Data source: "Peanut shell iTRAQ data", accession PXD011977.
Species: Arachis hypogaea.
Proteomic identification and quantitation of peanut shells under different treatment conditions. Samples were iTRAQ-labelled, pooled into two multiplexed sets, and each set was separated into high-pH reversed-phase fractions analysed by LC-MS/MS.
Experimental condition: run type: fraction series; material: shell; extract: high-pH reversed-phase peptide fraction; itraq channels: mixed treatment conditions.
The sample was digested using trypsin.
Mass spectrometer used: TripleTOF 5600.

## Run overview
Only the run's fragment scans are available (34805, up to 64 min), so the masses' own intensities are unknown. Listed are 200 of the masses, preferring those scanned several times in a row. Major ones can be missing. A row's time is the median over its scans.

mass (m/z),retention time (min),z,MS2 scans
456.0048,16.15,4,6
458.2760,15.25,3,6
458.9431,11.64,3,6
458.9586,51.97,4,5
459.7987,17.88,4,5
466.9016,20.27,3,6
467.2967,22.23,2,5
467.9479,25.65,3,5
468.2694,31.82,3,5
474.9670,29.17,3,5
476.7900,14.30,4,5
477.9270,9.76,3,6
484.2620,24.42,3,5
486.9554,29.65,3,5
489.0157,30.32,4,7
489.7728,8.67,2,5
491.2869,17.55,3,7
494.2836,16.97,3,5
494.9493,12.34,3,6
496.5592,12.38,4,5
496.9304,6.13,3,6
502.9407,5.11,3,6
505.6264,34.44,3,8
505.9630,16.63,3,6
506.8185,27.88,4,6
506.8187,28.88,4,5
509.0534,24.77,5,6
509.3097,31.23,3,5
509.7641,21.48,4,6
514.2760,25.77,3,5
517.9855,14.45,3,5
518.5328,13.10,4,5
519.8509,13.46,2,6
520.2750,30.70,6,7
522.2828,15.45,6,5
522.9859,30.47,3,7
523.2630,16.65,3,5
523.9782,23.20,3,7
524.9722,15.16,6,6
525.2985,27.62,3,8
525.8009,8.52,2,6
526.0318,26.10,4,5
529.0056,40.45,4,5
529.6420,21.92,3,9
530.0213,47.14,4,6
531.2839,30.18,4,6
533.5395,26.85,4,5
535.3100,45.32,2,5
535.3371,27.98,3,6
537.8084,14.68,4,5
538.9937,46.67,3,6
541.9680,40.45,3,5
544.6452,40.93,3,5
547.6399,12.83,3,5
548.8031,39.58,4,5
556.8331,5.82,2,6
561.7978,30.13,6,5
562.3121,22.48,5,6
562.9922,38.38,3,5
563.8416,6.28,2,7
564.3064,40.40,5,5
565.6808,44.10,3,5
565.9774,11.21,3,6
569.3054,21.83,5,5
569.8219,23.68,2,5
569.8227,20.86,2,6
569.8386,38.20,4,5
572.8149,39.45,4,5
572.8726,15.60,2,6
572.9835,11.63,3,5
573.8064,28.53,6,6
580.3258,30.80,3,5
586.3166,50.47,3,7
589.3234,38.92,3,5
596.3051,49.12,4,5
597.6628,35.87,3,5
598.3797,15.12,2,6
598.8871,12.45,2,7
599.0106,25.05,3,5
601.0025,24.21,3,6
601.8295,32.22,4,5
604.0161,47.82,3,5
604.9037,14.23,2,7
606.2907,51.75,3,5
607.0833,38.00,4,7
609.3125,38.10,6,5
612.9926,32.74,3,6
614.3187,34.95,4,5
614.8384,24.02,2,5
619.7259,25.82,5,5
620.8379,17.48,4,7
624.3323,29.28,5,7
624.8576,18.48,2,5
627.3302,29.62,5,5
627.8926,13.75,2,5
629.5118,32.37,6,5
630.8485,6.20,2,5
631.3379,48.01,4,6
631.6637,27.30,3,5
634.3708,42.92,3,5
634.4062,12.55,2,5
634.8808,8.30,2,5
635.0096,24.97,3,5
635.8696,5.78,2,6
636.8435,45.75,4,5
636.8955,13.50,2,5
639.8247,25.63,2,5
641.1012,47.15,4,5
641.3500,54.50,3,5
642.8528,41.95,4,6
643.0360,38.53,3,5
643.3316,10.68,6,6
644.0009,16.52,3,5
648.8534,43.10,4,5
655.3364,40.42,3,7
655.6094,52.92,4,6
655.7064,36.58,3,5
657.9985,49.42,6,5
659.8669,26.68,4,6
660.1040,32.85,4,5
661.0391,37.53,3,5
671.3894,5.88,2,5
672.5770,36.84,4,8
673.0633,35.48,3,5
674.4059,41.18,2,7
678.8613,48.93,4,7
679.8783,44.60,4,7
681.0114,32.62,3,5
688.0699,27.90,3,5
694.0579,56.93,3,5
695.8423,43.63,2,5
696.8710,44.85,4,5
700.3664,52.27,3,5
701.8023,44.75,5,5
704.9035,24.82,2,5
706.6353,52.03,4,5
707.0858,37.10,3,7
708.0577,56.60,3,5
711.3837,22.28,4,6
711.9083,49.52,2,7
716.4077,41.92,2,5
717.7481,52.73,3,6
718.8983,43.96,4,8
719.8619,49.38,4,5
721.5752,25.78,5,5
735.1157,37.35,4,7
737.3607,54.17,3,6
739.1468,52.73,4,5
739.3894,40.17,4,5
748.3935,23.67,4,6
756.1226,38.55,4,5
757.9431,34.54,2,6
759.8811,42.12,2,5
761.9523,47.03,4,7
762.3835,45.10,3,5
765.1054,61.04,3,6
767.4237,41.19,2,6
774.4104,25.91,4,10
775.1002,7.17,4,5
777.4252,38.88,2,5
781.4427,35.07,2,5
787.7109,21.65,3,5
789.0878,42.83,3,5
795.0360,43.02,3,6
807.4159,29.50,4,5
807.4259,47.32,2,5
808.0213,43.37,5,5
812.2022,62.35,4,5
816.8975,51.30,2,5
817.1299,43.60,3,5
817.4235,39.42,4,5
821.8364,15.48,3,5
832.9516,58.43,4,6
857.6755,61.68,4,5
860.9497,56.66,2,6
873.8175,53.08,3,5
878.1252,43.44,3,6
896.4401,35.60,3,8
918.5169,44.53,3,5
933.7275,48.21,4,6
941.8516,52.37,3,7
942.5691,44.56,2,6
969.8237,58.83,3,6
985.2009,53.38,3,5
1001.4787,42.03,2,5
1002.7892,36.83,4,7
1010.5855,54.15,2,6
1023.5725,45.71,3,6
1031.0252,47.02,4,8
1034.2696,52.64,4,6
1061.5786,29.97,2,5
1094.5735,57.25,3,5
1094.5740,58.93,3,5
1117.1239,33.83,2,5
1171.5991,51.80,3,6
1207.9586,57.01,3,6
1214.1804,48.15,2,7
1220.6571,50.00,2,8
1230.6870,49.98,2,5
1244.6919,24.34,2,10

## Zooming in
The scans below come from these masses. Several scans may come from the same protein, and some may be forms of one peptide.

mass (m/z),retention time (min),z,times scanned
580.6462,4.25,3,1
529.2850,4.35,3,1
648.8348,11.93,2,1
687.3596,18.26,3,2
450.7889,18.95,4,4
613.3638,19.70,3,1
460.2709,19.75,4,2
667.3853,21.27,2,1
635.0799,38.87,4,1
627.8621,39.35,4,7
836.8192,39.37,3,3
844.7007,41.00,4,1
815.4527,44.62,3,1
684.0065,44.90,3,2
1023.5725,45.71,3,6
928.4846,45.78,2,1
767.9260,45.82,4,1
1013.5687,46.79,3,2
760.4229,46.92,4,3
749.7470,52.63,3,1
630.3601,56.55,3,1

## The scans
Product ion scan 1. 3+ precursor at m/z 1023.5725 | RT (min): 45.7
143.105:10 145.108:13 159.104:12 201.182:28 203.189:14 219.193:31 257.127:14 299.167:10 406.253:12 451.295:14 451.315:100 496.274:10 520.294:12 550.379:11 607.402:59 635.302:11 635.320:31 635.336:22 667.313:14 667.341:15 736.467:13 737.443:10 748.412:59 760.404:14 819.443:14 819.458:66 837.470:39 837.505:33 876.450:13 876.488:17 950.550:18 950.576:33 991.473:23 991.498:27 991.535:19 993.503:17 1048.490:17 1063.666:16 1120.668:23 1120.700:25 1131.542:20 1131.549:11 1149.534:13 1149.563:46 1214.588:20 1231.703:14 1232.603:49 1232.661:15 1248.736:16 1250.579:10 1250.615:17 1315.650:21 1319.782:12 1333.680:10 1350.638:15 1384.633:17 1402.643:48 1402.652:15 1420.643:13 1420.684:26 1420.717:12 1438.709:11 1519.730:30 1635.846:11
Fragment matches: 451.315 is y1 +K(itraq8) | 550.379 is y2 +V | 607.402 is y3 +G | 837.505 is y5 +TE | 950.576 is y6 +I | 1063.666 is y7 +L | 1120.700 is y8 +G | 1248.736 is y9 +Q | 1319.782 is y10 +A | 406.253 is b1 +(itraq8)-T | 520.294 is b2 +N | 635.336 is b3 +D | 748.412 is b4 +L | 819.458 is b5 +A | 876.488 is b6 +G | 991.498 is b7 +D | 1149.563 is b9 +GT | 1250.615 is b10 +T | 1438.709 is b12 +TS | 1231.703 is y9-NH3 | 1131.549 is b9-H2O | 1232.603 is b10-H2O | 1333.680 is b11-H2O | 1420.684 is b12-H2O | 1519.730 is b13-H2O
Match: (itraq8)-TNDLAGDGTTTSVVLAQGLITEGVK(itraq8) (confident)

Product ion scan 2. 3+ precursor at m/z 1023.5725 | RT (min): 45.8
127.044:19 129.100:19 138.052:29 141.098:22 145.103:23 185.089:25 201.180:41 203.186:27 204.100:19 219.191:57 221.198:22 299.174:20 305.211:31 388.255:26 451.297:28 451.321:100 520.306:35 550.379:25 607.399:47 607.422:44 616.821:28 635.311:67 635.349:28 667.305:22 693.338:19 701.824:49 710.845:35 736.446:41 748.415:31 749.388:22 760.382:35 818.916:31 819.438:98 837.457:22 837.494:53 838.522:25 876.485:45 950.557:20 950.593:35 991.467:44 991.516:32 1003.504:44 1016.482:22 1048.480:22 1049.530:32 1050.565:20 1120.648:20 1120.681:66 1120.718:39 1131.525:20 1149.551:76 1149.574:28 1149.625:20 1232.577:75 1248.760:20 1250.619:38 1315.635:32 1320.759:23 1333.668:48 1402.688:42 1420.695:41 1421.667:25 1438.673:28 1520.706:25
Same precursor as scan 1 and at about the same time. The peaks in common include scan 1's b10, y1, y2, y3, y5, y6, y8 and y9.
Fragment matches: 451.321 is y1 +K(itraq8) | 550.379 is y2 +V | 607.399 is y3 +G | 736.446 is y4 +E | 837.494 is y5 +T | 950.593 is y6 +I | 1120.681 is y8 +GL | 1248.760 is y9 +Q | 520.306 is b2 +(itraq8)-TN | 748.415 is b4 +DL | 819.438 is b5 +A | 876.485 is b6 +G | 991.516 is b7 +D | 1149.574 is b9 +GT | 1250.619 is b10 +T | 1438.673 is b12 +TS | 1333.668 is b11-H2O | 1420.695 is b12-H2O | 1421.667 is b12-NH3 | 299.174 is QGL internal | 305.211 is whole tag
Match: (itraq8)-TNDLAGDGTTTSVVLAQGLITEGVK(itraq8) (confident)

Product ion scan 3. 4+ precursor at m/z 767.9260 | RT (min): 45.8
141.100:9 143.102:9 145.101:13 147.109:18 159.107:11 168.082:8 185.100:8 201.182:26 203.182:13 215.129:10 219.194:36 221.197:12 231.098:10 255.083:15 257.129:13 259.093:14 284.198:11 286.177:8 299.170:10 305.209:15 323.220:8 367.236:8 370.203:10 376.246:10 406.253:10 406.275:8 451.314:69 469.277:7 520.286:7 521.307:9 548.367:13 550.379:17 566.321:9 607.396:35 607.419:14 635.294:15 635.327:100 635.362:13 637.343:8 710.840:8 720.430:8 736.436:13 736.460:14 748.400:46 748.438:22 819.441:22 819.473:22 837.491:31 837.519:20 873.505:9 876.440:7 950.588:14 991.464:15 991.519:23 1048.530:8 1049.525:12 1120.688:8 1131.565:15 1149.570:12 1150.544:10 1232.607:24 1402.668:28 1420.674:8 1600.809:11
Same neutral mass as scan 1, at another charge and at about the same time. Shared peaks include that scan's b5, b7, b9, y1, y2, y5, y6 and y8.
Fragment matches: 451.314 is y1 +K(itraq8) | 550.379 is y2 +V | 607.419 is y3 +G | 736.460 is y4 +E | 837.491 is y5 +T | 950.588 is y6 +I | 1120.688 is y8 +GL | 406.253 is b1 +(itraq8)-T | 635.327 is b3 +ND | 748.400 is b4 +L | 819.441 is b5 +A | 991.519 is b7 +GD | 1048.530 is b8 +G | 1149.570 is b9 +T | 819.473 is y5-H2O | 1131.565 is b9-H2O | 1232.607 is b10-H2O | 1420.674 is b12-H2O | 231.098 is TE internal | 284.198 is VLA internal | 286.177 is SVV internal | 299.170 is QGL internal
Match: (itraq8)-TNDLAGDGTTTSVVLAQGLITEGVK(itraq8) (confident)

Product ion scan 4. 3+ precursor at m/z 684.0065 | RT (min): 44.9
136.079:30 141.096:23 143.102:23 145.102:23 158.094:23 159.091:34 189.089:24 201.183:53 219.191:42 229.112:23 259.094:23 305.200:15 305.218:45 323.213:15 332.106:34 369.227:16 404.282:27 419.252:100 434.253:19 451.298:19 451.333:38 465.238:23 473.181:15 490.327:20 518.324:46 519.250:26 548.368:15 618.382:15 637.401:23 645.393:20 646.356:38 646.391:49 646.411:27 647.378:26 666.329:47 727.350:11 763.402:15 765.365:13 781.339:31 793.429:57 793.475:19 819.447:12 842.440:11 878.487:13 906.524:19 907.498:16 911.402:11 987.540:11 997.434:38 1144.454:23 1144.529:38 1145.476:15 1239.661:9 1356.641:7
Fragment matches: 519.250 is y5 | 666.329 is y6 +F | 781.339 is y7 +D | 997.434 is y9 +SE | 419.252 is b1 +(itraq8)-N | 518.324 is b2 +V | 646.391 is b3 +Q | 906.524 is b5 +FI | 158.094 is y1-NH3 | 490.327 is a2 | 618.382 is a3 | 332.106 is SED internal
Match: (itraq8)-NVQFIFSEDFGTEGR (confident)

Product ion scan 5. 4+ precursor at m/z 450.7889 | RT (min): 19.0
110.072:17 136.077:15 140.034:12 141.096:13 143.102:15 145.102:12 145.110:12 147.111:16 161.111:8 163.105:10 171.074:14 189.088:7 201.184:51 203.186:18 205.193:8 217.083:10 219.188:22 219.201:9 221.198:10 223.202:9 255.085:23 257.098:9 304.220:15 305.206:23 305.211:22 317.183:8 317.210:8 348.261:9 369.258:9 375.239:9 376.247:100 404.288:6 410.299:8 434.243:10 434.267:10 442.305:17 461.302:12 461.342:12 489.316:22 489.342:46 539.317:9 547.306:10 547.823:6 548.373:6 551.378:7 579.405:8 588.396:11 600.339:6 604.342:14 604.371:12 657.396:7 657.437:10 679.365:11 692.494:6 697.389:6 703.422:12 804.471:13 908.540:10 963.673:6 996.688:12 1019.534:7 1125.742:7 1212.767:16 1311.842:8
Fragment matches: 442.305 is y2++ +K(itraq8)K(itraq8) | 996.688 is y3 +L | 1125.742 is y4 +E | 1212.767 is y5 +S | 1311.842 is y6 +V | 376.247 is b1 +(itraq8)-A | 489.342 is b2 +L | 588.396 is b3 +V | 804.471 is b5 +SE | 348.261 is a1 | 461.342 is a2 | 305.211 is whole tag
Match: (itraq8)-ALVSELK(itraq8)K(itraq8) (confident)

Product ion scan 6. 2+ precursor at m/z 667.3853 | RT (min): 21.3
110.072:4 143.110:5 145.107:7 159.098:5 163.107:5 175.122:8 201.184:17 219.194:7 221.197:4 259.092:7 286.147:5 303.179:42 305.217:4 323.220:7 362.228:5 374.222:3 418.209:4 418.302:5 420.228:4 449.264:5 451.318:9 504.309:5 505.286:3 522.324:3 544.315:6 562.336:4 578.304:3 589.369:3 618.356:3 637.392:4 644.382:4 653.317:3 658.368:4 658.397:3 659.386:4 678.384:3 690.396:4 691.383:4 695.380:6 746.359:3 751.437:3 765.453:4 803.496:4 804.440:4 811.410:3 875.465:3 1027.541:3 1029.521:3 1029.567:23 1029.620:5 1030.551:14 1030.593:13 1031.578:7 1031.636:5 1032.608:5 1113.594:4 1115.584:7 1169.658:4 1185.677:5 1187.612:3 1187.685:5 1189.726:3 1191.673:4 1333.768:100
Fragment matches: 175.122 is y1 +R | 303.179 is y2 +Q | 418.209 is y3 +D | 644.382 is y5 +LL | 362.228 is b1 +(itraq8)-G | 449.264 is b2 +S | 690.396 is b4 +LQ | 803.496 is b5 +L | 286.147 is y2-NH3 | 658.397 is precursor-H2O++ | 305.217 is whole tag
Match: (itraq8)-GSLQLLDQR (confident)

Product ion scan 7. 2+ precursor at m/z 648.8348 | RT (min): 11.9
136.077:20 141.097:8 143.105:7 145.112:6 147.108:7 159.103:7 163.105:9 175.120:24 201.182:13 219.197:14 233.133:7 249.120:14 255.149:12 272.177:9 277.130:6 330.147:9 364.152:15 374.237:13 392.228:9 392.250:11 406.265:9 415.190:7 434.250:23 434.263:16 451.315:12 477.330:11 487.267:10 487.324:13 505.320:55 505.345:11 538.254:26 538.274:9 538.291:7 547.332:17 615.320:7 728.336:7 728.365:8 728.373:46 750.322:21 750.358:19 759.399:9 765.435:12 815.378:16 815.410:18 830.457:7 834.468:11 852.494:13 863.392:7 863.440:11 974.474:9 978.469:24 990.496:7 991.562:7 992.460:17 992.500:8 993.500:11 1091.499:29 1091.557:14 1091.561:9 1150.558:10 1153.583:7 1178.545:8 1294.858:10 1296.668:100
Fragment matches: 175.120 is y1 +R | 538.254 is y4 +AYE | 750.322 is y6 +PD | 863.440 is y7 +I | 434.250 is b1 +(itraq8)-E | 547.332 is b2 +I | 759.399 is b4 +PD | 830.457 is b5 +A | 993.500 is b6 +Y | 406.265 is a1 | 136.077 is imm. Y
Match: (itraq8)-EIPDAYER (leaning)

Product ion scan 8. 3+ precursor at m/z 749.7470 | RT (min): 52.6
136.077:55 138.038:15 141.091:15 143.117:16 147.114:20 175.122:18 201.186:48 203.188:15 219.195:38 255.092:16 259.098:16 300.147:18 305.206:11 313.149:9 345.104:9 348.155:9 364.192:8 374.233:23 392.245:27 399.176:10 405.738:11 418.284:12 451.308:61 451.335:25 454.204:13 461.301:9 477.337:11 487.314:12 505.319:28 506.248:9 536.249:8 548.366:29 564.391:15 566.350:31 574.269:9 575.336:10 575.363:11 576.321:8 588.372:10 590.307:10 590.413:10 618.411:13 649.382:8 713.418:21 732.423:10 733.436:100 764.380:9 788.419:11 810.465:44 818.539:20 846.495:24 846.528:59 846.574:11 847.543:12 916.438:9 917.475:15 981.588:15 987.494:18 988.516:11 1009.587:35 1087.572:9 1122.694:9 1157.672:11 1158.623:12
Fragment matches: 566.350 is y2 +DK(itraq8) | 713.418 is y3 +F | 810.465 is y4 +P | 405.738 is y4++ | 392.245 is b1 +(itraq8)-S | 505.319 is b2 +I | 618.411 is b3 +L | 733.436 is b4 +D | 846.528 is b5 +L | 1009.587 is b6 +Y | 1122.694 is b7 +L | 487.314 is b2-H2O | 477.337 is a2 | 590.413 is a3 | 981.588 is a6 | 136.077 is imm. Y
Match: (itraq8)-SILDLYLGEEPFDK(itraq8) (confident)

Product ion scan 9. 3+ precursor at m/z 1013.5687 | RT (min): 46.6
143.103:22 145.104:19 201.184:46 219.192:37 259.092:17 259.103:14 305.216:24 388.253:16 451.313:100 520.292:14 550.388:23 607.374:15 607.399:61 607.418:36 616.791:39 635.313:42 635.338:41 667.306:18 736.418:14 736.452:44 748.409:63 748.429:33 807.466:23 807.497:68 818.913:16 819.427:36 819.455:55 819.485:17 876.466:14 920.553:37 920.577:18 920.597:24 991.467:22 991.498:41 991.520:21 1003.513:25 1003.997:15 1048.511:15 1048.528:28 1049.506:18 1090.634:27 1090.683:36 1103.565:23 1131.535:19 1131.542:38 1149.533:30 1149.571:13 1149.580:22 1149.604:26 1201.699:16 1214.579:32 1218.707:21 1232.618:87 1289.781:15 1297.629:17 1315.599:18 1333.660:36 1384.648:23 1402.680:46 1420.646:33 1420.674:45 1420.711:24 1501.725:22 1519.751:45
Fragment matches: 451.313 is y1 +K(itraq8) | 550.388 is y2 +V | 607.399 is y3 +G | 736.452 is y4 +E | 807.497 is y5 +A | 920.577 is y6 +I | 1090.683 is y8 +GL | 1289.781 is y10 +AQ | 635.338 is b3 +(itraq8)-TND | 748.409 is b4 +L | 819.455 is b5 +A | 876.466 is b6 +G | 991.498 is b7 +D | 1048.528 is b8 +G | 1149.571 is b9 +T | 1201.699 is y9-NH3 | 1131.542 is b9-H2O | 1232.618 is b10-H2O | 1333.660 is b11-H2O | 1420.674 is b12-H2O | 1519.751 is b13-H2O
Match: (itraq8)-TNDLAGDGTTTSVVLAQGLIAEGVK(itraq8) (confident)

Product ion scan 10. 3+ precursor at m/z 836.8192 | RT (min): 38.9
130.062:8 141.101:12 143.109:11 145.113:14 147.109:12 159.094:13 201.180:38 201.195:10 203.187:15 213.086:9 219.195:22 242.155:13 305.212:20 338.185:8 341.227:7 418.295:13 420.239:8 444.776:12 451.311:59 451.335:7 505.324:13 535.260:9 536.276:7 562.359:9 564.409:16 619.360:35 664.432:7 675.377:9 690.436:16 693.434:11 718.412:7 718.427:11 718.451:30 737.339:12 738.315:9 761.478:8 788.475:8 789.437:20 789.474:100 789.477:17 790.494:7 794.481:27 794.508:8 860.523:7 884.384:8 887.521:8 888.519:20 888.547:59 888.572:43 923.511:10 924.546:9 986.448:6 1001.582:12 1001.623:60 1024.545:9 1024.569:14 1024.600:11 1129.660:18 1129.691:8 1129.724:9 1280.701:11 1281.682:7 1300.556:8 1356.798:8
Fragment matches: 451.311 is y1 +K(itraq8) | 564.409 is y2 +L | 693.434 is y3 +E | 794.481 is y4 +T | 1024.569 is y6 +TE | 1280.701 is y9 +GAQ | 418.295 is b1 +(itraq8)-L | 505.324 is b2 +S | 562.359 is b3 +G | 619.360 is b4 +G | 718.451 is b5 +V | 789.477 is b6 +A | 888.547 is b7 +V | 1001.623 is b8 +I | 1129.691 is b9 +Q | 1356.798 is b12 +VGA | 761.478 is a6 | 305.212 is whole tag
Match: (itraq8)-LSGGVAVIQVGAQTETELK(itraq8) (confident)

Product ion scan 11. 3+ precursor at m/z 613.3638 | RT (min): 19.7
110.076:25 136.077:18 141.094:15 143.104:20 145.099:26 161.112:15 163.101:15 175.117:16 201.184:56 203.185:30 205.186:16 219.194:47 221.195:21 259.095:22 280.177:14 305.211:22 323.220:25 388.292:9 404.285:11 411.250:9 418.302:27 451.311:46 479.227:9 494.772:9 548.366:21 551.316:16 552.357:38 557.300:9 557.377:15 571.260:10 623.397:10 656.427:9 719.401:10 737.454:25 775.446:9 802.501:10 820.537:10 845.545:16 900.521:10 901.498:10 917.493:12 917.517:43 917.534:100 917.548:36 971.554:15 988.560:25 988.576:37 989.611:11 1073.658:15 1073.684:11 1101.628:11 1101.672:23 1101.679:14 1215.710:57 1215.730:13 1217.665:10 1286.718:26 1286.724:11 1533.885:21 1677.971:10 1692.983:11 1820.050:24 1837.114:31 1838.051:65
Fragment matches: 451.311 is y1 +K(itraq8) | 552.357 is y2 +T | 623.397 is y3 +A | 737.454 is y4 +N | 418.302 is b1 +(itraq8)-L | 802.501 is b4 +RVE | 917.534 is b5 +D | 988.576 is b6 +A | 1101.672 is b7 +L | 1215.710 is b8 +N | 1286.724 is b9 +A | 557.377 is b2-NH3 | 900.521 is b5-NH3 | 971.554 is b6-NH3 | 1073.658 is a7 | 305.211 is whole tag
Match: (itraq8)-LRVEDALNATK(itraq8) (confident)

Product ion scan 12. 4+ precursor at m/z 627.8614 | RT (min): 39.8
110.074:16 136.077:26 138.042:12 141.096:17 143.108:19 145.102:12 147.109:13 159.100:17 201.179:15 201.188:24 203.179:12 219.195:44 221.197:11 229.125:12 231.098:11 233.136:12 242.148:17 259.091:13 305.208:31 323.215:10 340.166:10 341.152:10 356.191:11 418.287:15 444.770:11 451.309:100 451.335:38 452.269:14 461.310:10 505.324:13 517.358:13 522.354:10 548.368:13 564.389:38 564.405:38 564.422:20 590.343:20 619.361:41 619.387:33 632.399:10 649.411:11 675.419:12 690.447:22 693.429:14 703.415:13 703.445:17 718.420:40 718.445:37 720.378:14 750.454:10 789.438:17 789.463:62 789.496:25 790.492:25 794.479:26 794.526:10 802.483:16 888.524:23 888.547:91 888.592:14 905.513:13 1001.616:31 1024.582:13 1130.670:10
The same neutral mass as scan 10, at another charge. The peaks in common include that scan's b6, b7, b8, y1, y2, y3, y4 and y6.
Fragment matches: 451.309 is y1 +K(itraq8) | 564.405 is y2 +L | 693.429 is y3 +E | 794.479 is y4 +T | 1024.582 is y6 +TE | 418.287 is b1 +(itraq8)-L | 505.324 is b2 +S | 619.361 is b4 +GG | 718.445 is b5 +V | 789.463 is b6 +A | 888.547 is b7 +V | 1001.616 is b8 +I | 675.419 is y3-H2O | 905.513 is y5-H2O | 356.191 is QVGA internal | 305.208 is whole tag
Match: (itraq8)-LSGGVAVIQVGAQTETELK(itraq8) (confident)

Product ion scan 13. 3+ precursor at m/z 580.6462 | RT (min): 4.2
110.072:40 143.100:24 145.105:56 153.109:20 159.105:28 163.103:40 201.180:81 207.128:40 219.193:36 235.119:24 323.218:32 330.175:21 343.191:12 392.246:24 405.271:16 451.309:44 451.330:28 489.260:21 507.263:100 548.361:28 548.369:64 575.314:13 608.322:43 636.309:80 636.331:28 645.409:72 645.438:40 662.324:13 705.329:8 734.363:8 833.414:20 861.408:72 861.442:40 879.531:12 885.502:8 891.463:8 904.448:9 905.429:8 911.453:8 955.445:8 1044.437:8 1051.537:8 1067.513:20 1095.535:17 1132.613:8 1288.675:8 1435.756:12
Fragment matches: 451.309 is y1 +K(itraq8) | 548.369 is y2 +P | 323.218 is y3++ +P | 879.531 is y5 +PH | 392.246 is b1 +(itraq8)-S | 507.263 is b2 +D | 636.309 is b3 +E | 861.442 is b5 +PQ | 1095.535 is b7 +PH | 489.260 is b2-H2O | 608.322 is a3 | 110.072 is imm. H
Match: (itraq8)-SDEPQPHPPK(itraq8) (fairly confident)

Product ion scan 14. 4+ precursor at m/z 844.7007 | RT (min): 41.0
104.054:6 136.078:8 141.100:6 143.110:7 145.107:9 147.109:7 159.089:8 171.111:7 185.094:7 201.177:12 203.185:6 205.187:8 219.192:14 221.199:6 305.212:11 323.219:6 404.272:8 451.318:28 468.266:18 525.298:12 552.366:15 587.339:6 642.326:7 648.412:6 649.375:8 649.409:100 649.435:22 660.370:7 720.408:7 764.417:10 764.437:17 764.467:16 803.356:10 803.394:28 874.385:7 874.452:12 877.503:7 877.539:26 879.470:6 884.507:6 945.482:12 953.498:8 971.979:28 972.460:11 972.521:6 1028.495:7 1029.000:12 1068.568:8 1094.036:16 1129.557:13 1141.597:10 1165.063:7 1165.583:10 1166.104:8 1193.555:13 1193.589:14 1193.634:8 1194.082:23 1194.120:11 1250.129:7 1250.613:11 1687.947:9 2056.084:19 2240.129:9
Fragment matches: 451.318 is y1 +K(itraq8) | 552.366 is y2 +T | 649.409 is y3 +P | 764.437 is y4 +D | 877.539 is y5 +I | 468.266 is b1 +(itraq8)-Y | 525.298 is b2 +G | 803.394 is b4 +YN(deam) | 971.979 is b12++ | 2056.084 is b13 +L | 1094.036 is b14++ +M | 1129.557 is b15++ +A | 1165.063 is b16++ +A | 1193.589 is b17++ +G | 1250.129 is b18++ +I | 1028.495 is b7-H2O | 2240.129 is b15-H2O | 660.370 is a3 | 171.111 is GI internal | 104.054 is imm. M | 136.078 is imm. Y | 305.212 is whole tag | 1194.082 is b17++ iso1
Match: (itraq8)-YGYN(deam)AATGK(itraq8)YEDLMAAGIIDPTK(itraq8) (fairly confident)

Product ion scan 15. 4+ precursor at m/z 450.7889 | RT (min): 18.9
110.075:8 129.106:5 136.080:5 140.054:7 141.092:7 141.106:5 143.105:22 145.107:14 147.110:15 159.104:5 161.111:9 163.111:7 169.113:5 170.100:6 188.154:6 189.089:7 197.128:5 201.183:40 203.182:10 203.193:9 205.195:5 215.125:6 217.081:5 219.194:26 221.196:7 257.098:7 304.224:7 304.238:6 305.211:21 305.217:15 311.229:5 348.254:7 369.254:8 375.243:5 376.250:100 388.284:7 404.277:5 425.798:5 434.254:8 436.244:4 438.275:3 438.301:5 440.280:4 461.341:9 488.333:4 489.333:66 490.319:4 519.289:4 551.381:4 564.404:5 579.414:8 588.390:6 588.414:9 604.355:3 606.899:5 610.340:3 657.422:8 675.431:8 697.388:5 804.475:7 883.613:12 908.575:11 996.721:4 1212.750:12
The same precursor as scan 5 and at about the same time. The peaks in common include scan 5's b1, b2 and b5.
Fragment matches: 883.613 is y2 +K(itraq8)K(itraq8) | 996.721 is y3 +L | 606.899 is y5++ +SE | 376.250 is b1 +(itraq8)-A | 489.333 is b2 +L | 675.431 is b4 +VS | 804.475 is b5 +E | 657.422 is b4-H2O | 348.254 is a1 | 461.341 is a2 | 305.211 is whole tag
Match: (itraq8)-ALVSELK(itraq8)K(itraq8) (confident)

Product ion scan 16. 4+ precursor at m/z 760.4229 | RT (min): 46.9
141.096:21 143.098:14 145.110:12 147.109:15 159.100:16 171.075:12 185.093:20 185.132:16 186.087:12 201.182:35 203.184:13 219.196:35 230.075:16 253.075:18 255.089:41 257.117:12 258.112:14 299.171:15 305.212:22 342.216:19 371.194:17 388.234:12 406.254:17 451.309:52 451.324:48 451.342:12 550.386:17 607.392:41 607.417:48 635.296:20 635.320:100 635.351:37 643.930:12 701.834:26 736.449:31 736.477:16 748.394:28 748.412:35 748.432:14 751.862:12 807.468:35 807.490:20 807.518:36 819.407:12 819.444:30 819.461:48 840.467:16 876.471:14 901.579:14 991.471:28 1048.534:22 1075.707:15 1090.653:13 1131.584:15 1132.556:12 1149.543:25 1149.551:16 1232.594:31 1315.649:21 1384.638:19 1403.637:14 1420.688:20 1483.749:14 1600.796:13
Same neutral mass as scan 9, at another charge and at about the same time. Recurring here: scan 9's b5, b6, b8, b9, y1, y2, y4 and y5.
Fragment matches: 451.324 is y1 +K(itraq8) | 550.386 is y2 +V | 607.417 is y3 +G | 736.449 is y4 +E | 807.490 is y5 +A | 406.254 is b1 +(itraq8)-T | 635.320 is b3 +ND | 748.412 is b4 +L | 819.444 is b5 +A | 876.471 is b6 +G | 1048.534 is b8 +DG | 1149.551 is b9 +T | 1132.556 is b9-NH3 | 1232.594 is b10-H2O | 1420.688 is b12-H2O | 230.075 is GDG internal | 299.171 is QGL internal | 371.194 is IAEG internal | 305.212 is whole tag
Match: (itraq8)-TNDLAGDGTTTSVVLAQGLIAEGVK(itraq8) (confident)

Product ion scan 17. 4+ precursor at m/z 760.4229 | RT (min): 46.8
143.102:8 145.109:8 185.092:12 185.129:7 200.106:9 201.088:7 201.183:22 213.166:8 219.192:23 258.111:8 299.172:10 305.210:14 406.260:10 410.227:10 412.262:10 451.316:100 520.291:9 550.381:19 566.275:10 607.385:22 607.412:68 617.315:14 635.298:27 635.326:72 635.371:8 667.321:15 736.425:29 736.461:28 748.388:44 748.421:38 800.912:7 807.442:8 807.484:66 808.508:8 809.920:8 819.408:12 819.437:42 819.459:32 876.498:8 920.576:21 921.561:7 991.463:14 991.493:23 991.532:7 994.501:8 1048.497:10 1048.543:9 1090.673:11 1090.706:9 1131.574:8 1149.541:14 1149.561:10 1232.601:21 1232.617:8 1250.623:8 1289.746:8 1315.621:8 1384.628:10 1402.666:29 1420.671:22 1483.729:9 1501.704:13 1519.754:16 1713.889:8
Same precursor as scan 16 and at about the same time. Shared peaks include that scan's b4, b5, b9, y1, y2, y3, y4 and y5.
Fragment matches: 451.316 is y1 +K(itraq8) | 550.381 is y2 +V | 607.412 is y3 +G | 736.461 is y4 +E | 807.484 is y5 +A | 920.576 is y6 +I | 1090.673 is y8 +GL | 406.260 is b1 +(itraq8)-T | 635.326 is b3 +ND | 748.421 is b4 +L | 819.459 is b5 +A | 991.493 is b7 +GD | 1149.561 is b9 +GT | 1250.623 is b10 +T | 617.315 is b3-H2O | 1131.574 is b9-H2O | 1232.601 is b10-H2O | 1420.671 is b12-H2O | 1519.754 is b13-H2O | 185.129 is LA internal | 201.088 is AE internal | 299.172 is QGL internal | 305.210 is whole tag
Match: (itraq8)-TNDLAGDGTTTSVVLAQGLIAEGVK(itraq8) (confident)

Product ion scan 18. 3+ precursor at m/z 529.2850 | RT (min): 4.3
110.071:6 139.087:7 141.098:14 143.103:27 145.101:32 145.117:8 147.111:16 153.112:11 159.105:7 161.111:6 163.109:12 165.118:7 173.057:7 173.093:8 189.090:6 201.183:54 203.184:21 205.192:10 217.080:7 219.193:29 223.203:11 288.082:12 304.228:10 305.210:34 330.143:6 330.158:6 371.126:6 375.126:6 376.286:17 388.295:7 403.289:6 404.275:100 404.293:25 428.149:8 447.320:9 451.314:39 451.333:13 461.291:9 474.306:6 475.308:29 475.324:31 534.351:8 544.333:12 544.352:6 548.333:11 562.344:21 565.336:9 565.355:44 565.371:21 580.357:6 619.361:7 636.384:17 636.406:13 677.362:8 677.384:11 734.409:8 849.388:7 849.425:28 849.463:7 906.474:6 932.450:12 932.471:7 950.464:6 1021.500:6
Fragment matches: 451.314 is y1 +K(itraq8) | 565.355 is y2 +N | 636.406 is y3 +A | 404.275 is b1 +(itraq8)-V | 475.324 is b2 +A | 562.344 is b3 +S | 677.384 is b4 +N(deam) | 734.409 is b5 +G | 849.425 is b6 +D | 950.464 is b7 +T | 1021.500 is b8 +A | 548.333 is y2-NH3 | 619.361 is y3-NH3 | 544.333 is b3-H2O | 932.471 is b7-H2O | 376.286 is a1 | 447.320 is a2 | 534.351 is a3 | 288.082 is N(deam)GD internal | 305.210 is whole tag
Match: (itraq8)-VASN(deam)GDTANK(itraq8) (fairly confident)

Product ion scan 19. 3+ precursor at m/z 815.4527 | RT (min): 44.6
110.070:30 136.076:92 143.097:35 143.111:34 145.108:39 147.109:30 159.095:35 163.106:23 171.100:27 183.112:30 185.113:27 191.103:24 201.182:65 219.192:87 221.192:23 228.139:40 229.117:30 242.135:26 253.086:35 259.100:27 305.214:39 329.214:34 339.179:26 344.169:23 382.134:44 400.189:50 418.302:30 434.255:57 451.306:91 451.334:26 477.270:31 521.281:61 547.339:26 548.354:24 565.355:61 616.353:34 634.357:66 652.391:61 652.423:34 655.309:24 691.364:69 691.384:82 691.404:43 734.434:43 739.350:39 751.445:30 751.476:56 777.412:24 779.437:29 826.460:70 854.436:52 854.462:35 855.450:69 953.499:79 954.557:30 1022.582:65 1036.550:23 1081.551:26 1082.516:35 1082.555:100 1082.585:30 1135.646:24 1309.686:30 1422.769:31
Fragment matches: 565.355 is y2 +NK(itraq8) | 652.391 is y3 +S | 751.476 is y4 +V | 1022.582 is y7 +GDV | 1135.646 is y8 +L | 434.255 is b1 +(itraq8)-E | 521.281 is b2 +S | 634.357 is b3 +L | 691.384 is b4 +G | 854.462 is b5 +Y | 1082.555 is b7 +VE | 1309.686 is b9 +IN | 1422.769 is b10 +L | 734.434 is y4-NH3 | 616.353 is b3-H2O | 826.460 is a5 | 136.076 is imm. Y
Match: (itraq8)-ESLGYVEINLGDVVSNK(itraq8) (confident)

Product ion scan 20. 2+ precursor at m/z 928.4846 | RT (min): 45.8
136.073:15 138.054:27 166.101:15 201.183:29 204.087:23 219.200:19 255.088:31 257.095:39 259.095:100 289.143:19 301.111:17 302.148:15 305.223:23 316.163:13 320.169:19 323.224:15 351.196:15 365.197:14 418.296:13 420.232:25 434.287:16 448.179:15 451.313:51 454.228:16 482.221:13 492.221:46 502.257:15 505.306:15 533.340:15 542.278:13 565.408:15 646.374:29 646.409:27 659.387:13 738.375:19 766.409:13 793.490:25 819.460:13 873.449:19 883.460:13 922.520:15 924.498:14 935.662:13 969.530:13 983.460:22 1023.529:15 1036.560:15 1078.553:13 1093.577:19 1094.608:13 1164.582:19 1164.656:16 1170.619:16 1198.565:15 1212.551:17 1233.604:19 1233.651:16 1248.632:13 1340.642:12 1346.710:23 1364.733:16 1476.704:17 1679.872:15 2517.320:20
Fragment matches: no ion series assigned
Match: not identified

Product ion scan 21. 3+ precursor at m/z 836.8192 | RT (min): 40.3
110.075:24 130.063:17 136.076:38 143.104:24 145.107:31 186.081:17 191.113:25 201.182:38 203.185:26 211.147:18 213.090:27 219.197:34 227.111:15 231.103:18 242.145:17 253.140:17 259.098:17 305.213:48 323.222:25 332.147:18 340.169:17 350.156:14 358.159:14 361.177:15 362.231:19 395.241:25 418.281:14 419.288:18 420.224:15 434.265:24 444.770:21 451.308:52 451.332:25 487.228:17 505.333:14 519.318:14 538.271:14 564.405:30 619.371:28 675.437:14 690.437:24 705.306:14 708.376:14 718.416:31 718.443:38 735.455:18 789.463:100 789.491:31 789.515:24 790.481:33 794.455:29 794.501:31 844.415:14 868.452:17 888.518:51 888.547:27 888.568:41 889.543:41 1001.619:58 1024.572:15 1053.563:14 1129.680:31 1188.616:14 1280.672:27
Same precursor as scan 10. The peaks in common include scan 10's b4, b5, b6, b7, b8, b9, y2 and y6.
Fragment matches: 564.405 is y2 +LK(itraq8) | 794.501 is y4 +TE | 1024.572 is y6 +TE | 505.333 is b2 +(itraq8)-LS | 619.371 is b4 +GG | 718.443 is b5 +V | 789.491 is b6 +A | 888.547 is b7 +V | 1001.619 is b8 +I | 1129.680 is b9 +Q | 675.437 is y3-H2O | 305.213 is whole tag
Match: (itraq8)-LSGGVAVIQVGAQTETELK(itraq8) (confident)

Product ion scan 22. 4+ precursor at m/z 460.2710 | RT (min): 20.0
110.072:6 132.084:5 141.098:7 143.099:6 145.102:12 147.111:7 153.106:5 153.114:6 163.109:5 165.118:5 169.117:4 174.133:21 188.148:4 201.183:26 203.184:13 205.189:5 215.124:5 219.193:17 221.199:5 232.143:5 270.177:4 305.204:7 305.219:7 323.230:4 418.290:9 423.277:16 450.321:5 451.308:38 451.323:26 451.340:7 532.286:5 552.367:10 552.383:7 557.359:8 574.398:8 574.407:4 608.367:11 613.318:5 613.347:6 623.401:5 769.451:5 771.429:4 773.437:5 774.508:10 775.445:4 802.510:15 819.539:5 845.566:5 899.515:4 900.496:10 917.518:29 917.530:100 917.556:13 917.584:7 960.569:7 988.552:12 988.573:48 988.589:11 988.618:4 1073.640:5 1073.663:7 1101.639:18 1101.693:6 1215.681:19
The same neutral mass as scan 11, in a different charge state and at about the same time. The peaks in common include that scan's b4, b5, b6, y1, y2 and y3.
Fragment matches: 451.323 is y1 +K(itraq8) | 552.367 is y2 +T | 623.401 is y3 +A | 418.290 is b1 +(itraq8)-L | 574.398 is b2 +R | 802.510 is b4 +VE | 917.530 is b5 +D | 988.573 is b6 +A | 1101.639 is b7 +L | 1215.681 is b8 +N | 899.515 is b5-H2O | 900.496 is b5-NH3 | 774.508 is a4 | 1073.663 is a7
Match: (itraq8)-LRVEDALNATK(itraq8) (confident)

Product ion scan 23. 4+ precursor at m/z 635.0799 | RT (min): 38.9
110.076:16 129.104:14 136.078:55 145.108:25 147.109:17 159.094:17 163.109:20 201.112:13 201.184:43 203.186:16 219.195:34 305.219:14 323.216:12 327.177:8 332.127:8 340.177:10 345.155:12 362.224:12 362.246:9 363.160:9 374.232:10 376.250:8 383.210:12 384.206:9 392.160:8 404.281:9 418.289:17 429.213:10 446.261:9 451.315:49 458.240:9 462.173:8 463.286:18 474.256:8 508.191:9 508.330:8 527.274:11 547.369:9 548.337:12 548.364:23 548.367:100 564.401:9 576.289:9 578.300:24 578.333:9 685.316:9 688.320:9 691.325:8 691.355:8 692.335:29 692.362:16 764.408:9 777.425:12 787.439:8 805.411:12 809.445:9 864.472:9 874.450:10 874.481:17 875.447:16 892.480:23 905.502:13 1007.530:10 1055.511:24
Fragment matches: 451.315 is y1 +K(itraq8) | 548.367 is y2 +P | 463.286 is b2 +(itraq8)-GT | 578.300 is b3 +N(deam) | 692.362 is b4 +N | 892.480 is b6 +LS | 1055.511 is b7 +Y | 787.439 is b5-H2O | 874.450 is b6-H2O | 875.447 is b6-NH3 | 864.472 is a6 | 136.078 is imm. Y
Match: (itraq8)-GTN(deam)NLSYVGGDMFQSIPK(itraq8) (leaning) or (itraq8)-GTNN(deam)LSYVGGDMFQSIPK(itraq8) (doubtful)
These differ only in where the modification sits.

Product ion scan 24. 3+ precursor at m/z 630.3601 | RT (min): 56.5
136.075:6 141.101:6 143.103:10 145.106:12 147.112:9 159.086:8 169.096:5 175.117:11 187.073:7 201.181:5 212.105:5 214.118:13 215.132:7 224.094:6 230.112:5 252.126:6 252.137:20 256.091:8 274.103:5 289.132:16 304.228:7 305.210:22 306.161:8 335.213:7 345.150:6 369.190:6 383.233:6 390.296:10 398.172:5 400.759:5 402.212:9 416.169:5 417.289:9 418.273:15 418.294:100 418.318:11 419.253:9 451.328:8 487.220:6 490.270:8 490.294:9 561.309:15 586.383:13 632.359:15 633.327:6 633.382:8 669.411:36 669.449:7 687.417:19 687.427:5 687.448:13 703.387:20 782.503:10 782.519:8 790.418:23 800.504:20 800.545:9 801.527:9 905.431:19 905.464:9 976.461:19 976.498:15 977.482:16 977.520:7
Fragment matches: 175.117 is y1 +R | 306.161 is y2 +M | 490.270 is y4 +AL | 561.309 is y5 +A | 632.359 is y6 +A | 703.387 is y7 +A | 790.418 is y8 +S | 905.464 is y9 +D | 976.498 is y10 +A | 418.294 is b1 +(itraq8)-I | 586.383 is b3 +PA | 687.427 is b4 +T | 800.504 is b5 +L | 289.132 is y2-NH3 | 402.212 is y3-NH3 | 669.411 is b4-H2O | 782.503 is b5-H2O | 390.296 is a1 | 141.101 is PA-CO internal | 169.096 is PA internal | 214.118 is AAA internal | 230.112 is SAA internal | 256.091 is ADS-H2O internal | 274.103 is ADS internal | 305.210 is whole tag
Match: (itraq8)-IPATLIADSAAAALMR (confident)

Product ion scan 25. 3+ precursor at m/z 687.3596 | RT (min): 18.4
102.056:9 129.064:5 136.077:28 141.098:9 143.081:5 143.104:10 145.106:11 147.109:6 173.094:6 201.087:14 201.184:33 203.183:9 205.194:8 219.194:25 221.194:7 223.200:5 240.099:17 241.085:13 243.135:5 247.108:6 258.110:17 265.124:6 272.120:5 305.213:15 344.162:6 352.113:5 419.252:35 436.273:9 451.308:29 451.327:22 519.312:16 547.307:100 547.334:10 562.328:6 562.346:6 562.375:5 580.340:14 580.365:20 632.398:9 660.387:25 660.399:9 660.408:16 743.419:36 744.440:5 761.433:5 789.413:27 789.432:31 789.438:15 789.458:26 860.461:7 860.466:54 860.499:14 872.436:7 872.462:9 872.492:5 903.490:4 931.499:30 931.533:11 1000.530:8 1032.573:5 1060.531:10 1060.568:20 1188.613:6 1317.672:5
Fragment matches: 580.365 is y2 +EK(itraq8) | 743.419 is y3 +Y | 872.462 is y4 +E | 1000.530 is y5 +Q | 419.252 is b1 +(itraq8)-N | 547.307 is b2 +Q | 660.399 is b3 +I | 789.438 is b4 +E | 860.466 is b5 +A | 931.499 is b6 +A | 1060.568 is b7 +E | 1188.613 is b8 +Q | 1317.672 is b9 +E | 562.346 is y2-H2O | 519.312 is a2 | 632.398 is a3 | 143.081 is AA internal | 201.087 is EA internal | 102.056 is imm. E | 136.077 is imm. Y | 305.213 is whole tag
Match: (itraq8)-NQIEAAEQEYEK(itraq8) (confident)

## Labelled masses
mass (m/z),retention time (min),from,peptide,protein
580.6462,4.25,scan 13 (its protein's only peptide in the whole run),(itraq8)-SDEPQPHPPK(itraq8),Nucleobase-ascorbate transporter (A0A444Z2N8) (rests on one peptide)
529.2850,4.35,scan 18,(itraq8)-VASN(deam)GDTANK(itraq8),Methylthioribose-1-phosphate isomerase (A0A445C039)
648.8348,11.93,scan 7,(itraq8)-EIPDAYER (uncertain),"Glucose-6-phosphate 1-dehydrogenase (A0A445DAE4), if the peptide is right"
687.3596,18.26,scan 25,(itraq8)-NQIEAAEQEYEK(itraq8),RuBisCO large subunit-binding protein subunit beta (A0A445CHG7)
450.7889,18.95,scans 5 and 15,(itraq8)-ALVSELK(itraq8)K(itraq8),a variant or close relative of RuBisCO large subunit-binding protein subunit beta (A0A445CHG7)
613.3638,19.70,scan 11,(itraq8)-LRVEDALNATK(itraq8),RuBisCO large subunit-binding protein subunit beta (A0A445CHG7)
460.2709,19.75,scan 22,(itraq8)-LRVEDALNATK(itraq8),RuBisCO large subunit-binding protein subunit beta (A0A445CHG7)
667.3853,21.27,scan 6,(itraq8)-GSLQLLDQR,Methylthioribose-1-phosphate isomerase (A0A445C039)
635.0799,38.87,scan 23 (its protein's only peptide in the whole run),(itraq8)-GTN(deam)NLSYVGGDMFQSIPK(itraq8) (uncertain),"isoflavone 7-O-methyltransferase (A0A444WNI1), if the peptide is right (rests on one peptide)"
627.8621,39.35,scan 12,(itraq8)-LSGGVAVIQVGAQTETELK(itraq8),RuBisCO large subunit-binding protein subunit beta (A0A445CHG7)
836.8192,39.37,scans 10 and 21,(itraq8)-LSGGVAVIQVGAQTETELK(itraq8),RuBisCO large subunit-binding protein subunit beta (A0A445CHG7)
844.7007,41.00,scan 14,(itraq8)-YGYN(deam)AATGK(itraq8)YEDLMAAGIIDPTK(itraq8),RuBisCO large subunit-binding protein subunit beta (A0A445CHG7)
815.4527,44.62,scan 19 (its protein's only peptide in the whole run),(itraq8)-ESLGYVEINLGDVVSNK(itraq8),Synaptotagmin (A0A445E374) (rests on one peptide)
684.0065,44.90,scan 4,(itraq8)-NVQFIFSEDFGTEGR,Glucose-6-phosphate 1-dehydrogenase (A0A445DAE4)
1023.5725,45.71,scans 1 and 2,(itraq8)-TNDLAGDGTTTSVVLAQGLITEGVK(itraq8),a variant or close relative of RuBisCO large subunit-binding protein subunit beta (A0A445CHG7)
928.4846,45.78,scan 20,unassigned,-
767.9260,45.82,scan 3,(itraq8)-TNDLAGDGTTTSVVLAQGLITEGVK(itraq8),a variant or close relative of RuBisCO large subunit-binding protein subunit beta (A0A445CHG7)
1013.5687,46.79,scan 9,(itraq8)-TNDLAGDGTTTSVVLAQGLIAEGVK(itraq8),RuBisCO large subunit-binding protein subunit beta (A0A445CHG7)
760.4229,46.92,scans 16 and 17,(itraq8)-TNDLAGDGTTTSVVLAQGLIAEGVK(itraq8),RuBisCO large subunit-binding protein subunit beta (A0A445CHG7)
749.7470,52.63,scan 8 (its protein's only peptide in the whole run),(itraq8)-SILDLYLGEEPFDK(itraq8),Chalcone isomerase domain-containing protein (A0A444YGX3) (rests on one peptide)
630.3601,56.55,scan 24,(itraq8)-IPATLIADSAAAALMR,Methylthioribose-1-phosphate isomerase (A0A445C039)

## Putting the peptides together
- Scans 1, 2, 3, 5, 9, 10, 11, 12, 14, 15, 16, 17, 21, 22 and 25: 7 peptides of RuBisCO large subunit-binding protein subunit beta (Ahy_A07g036958, A0A445CHG7) or of its close relatives.
- Scans 6, 18 and 24: 3 peptides of Methylthioribose-1-phosphate isomerase (Ahy_A08g040718, A0A445C039). These scans cover residues 23-31, 257-272 and 286-295 of its 401 residues.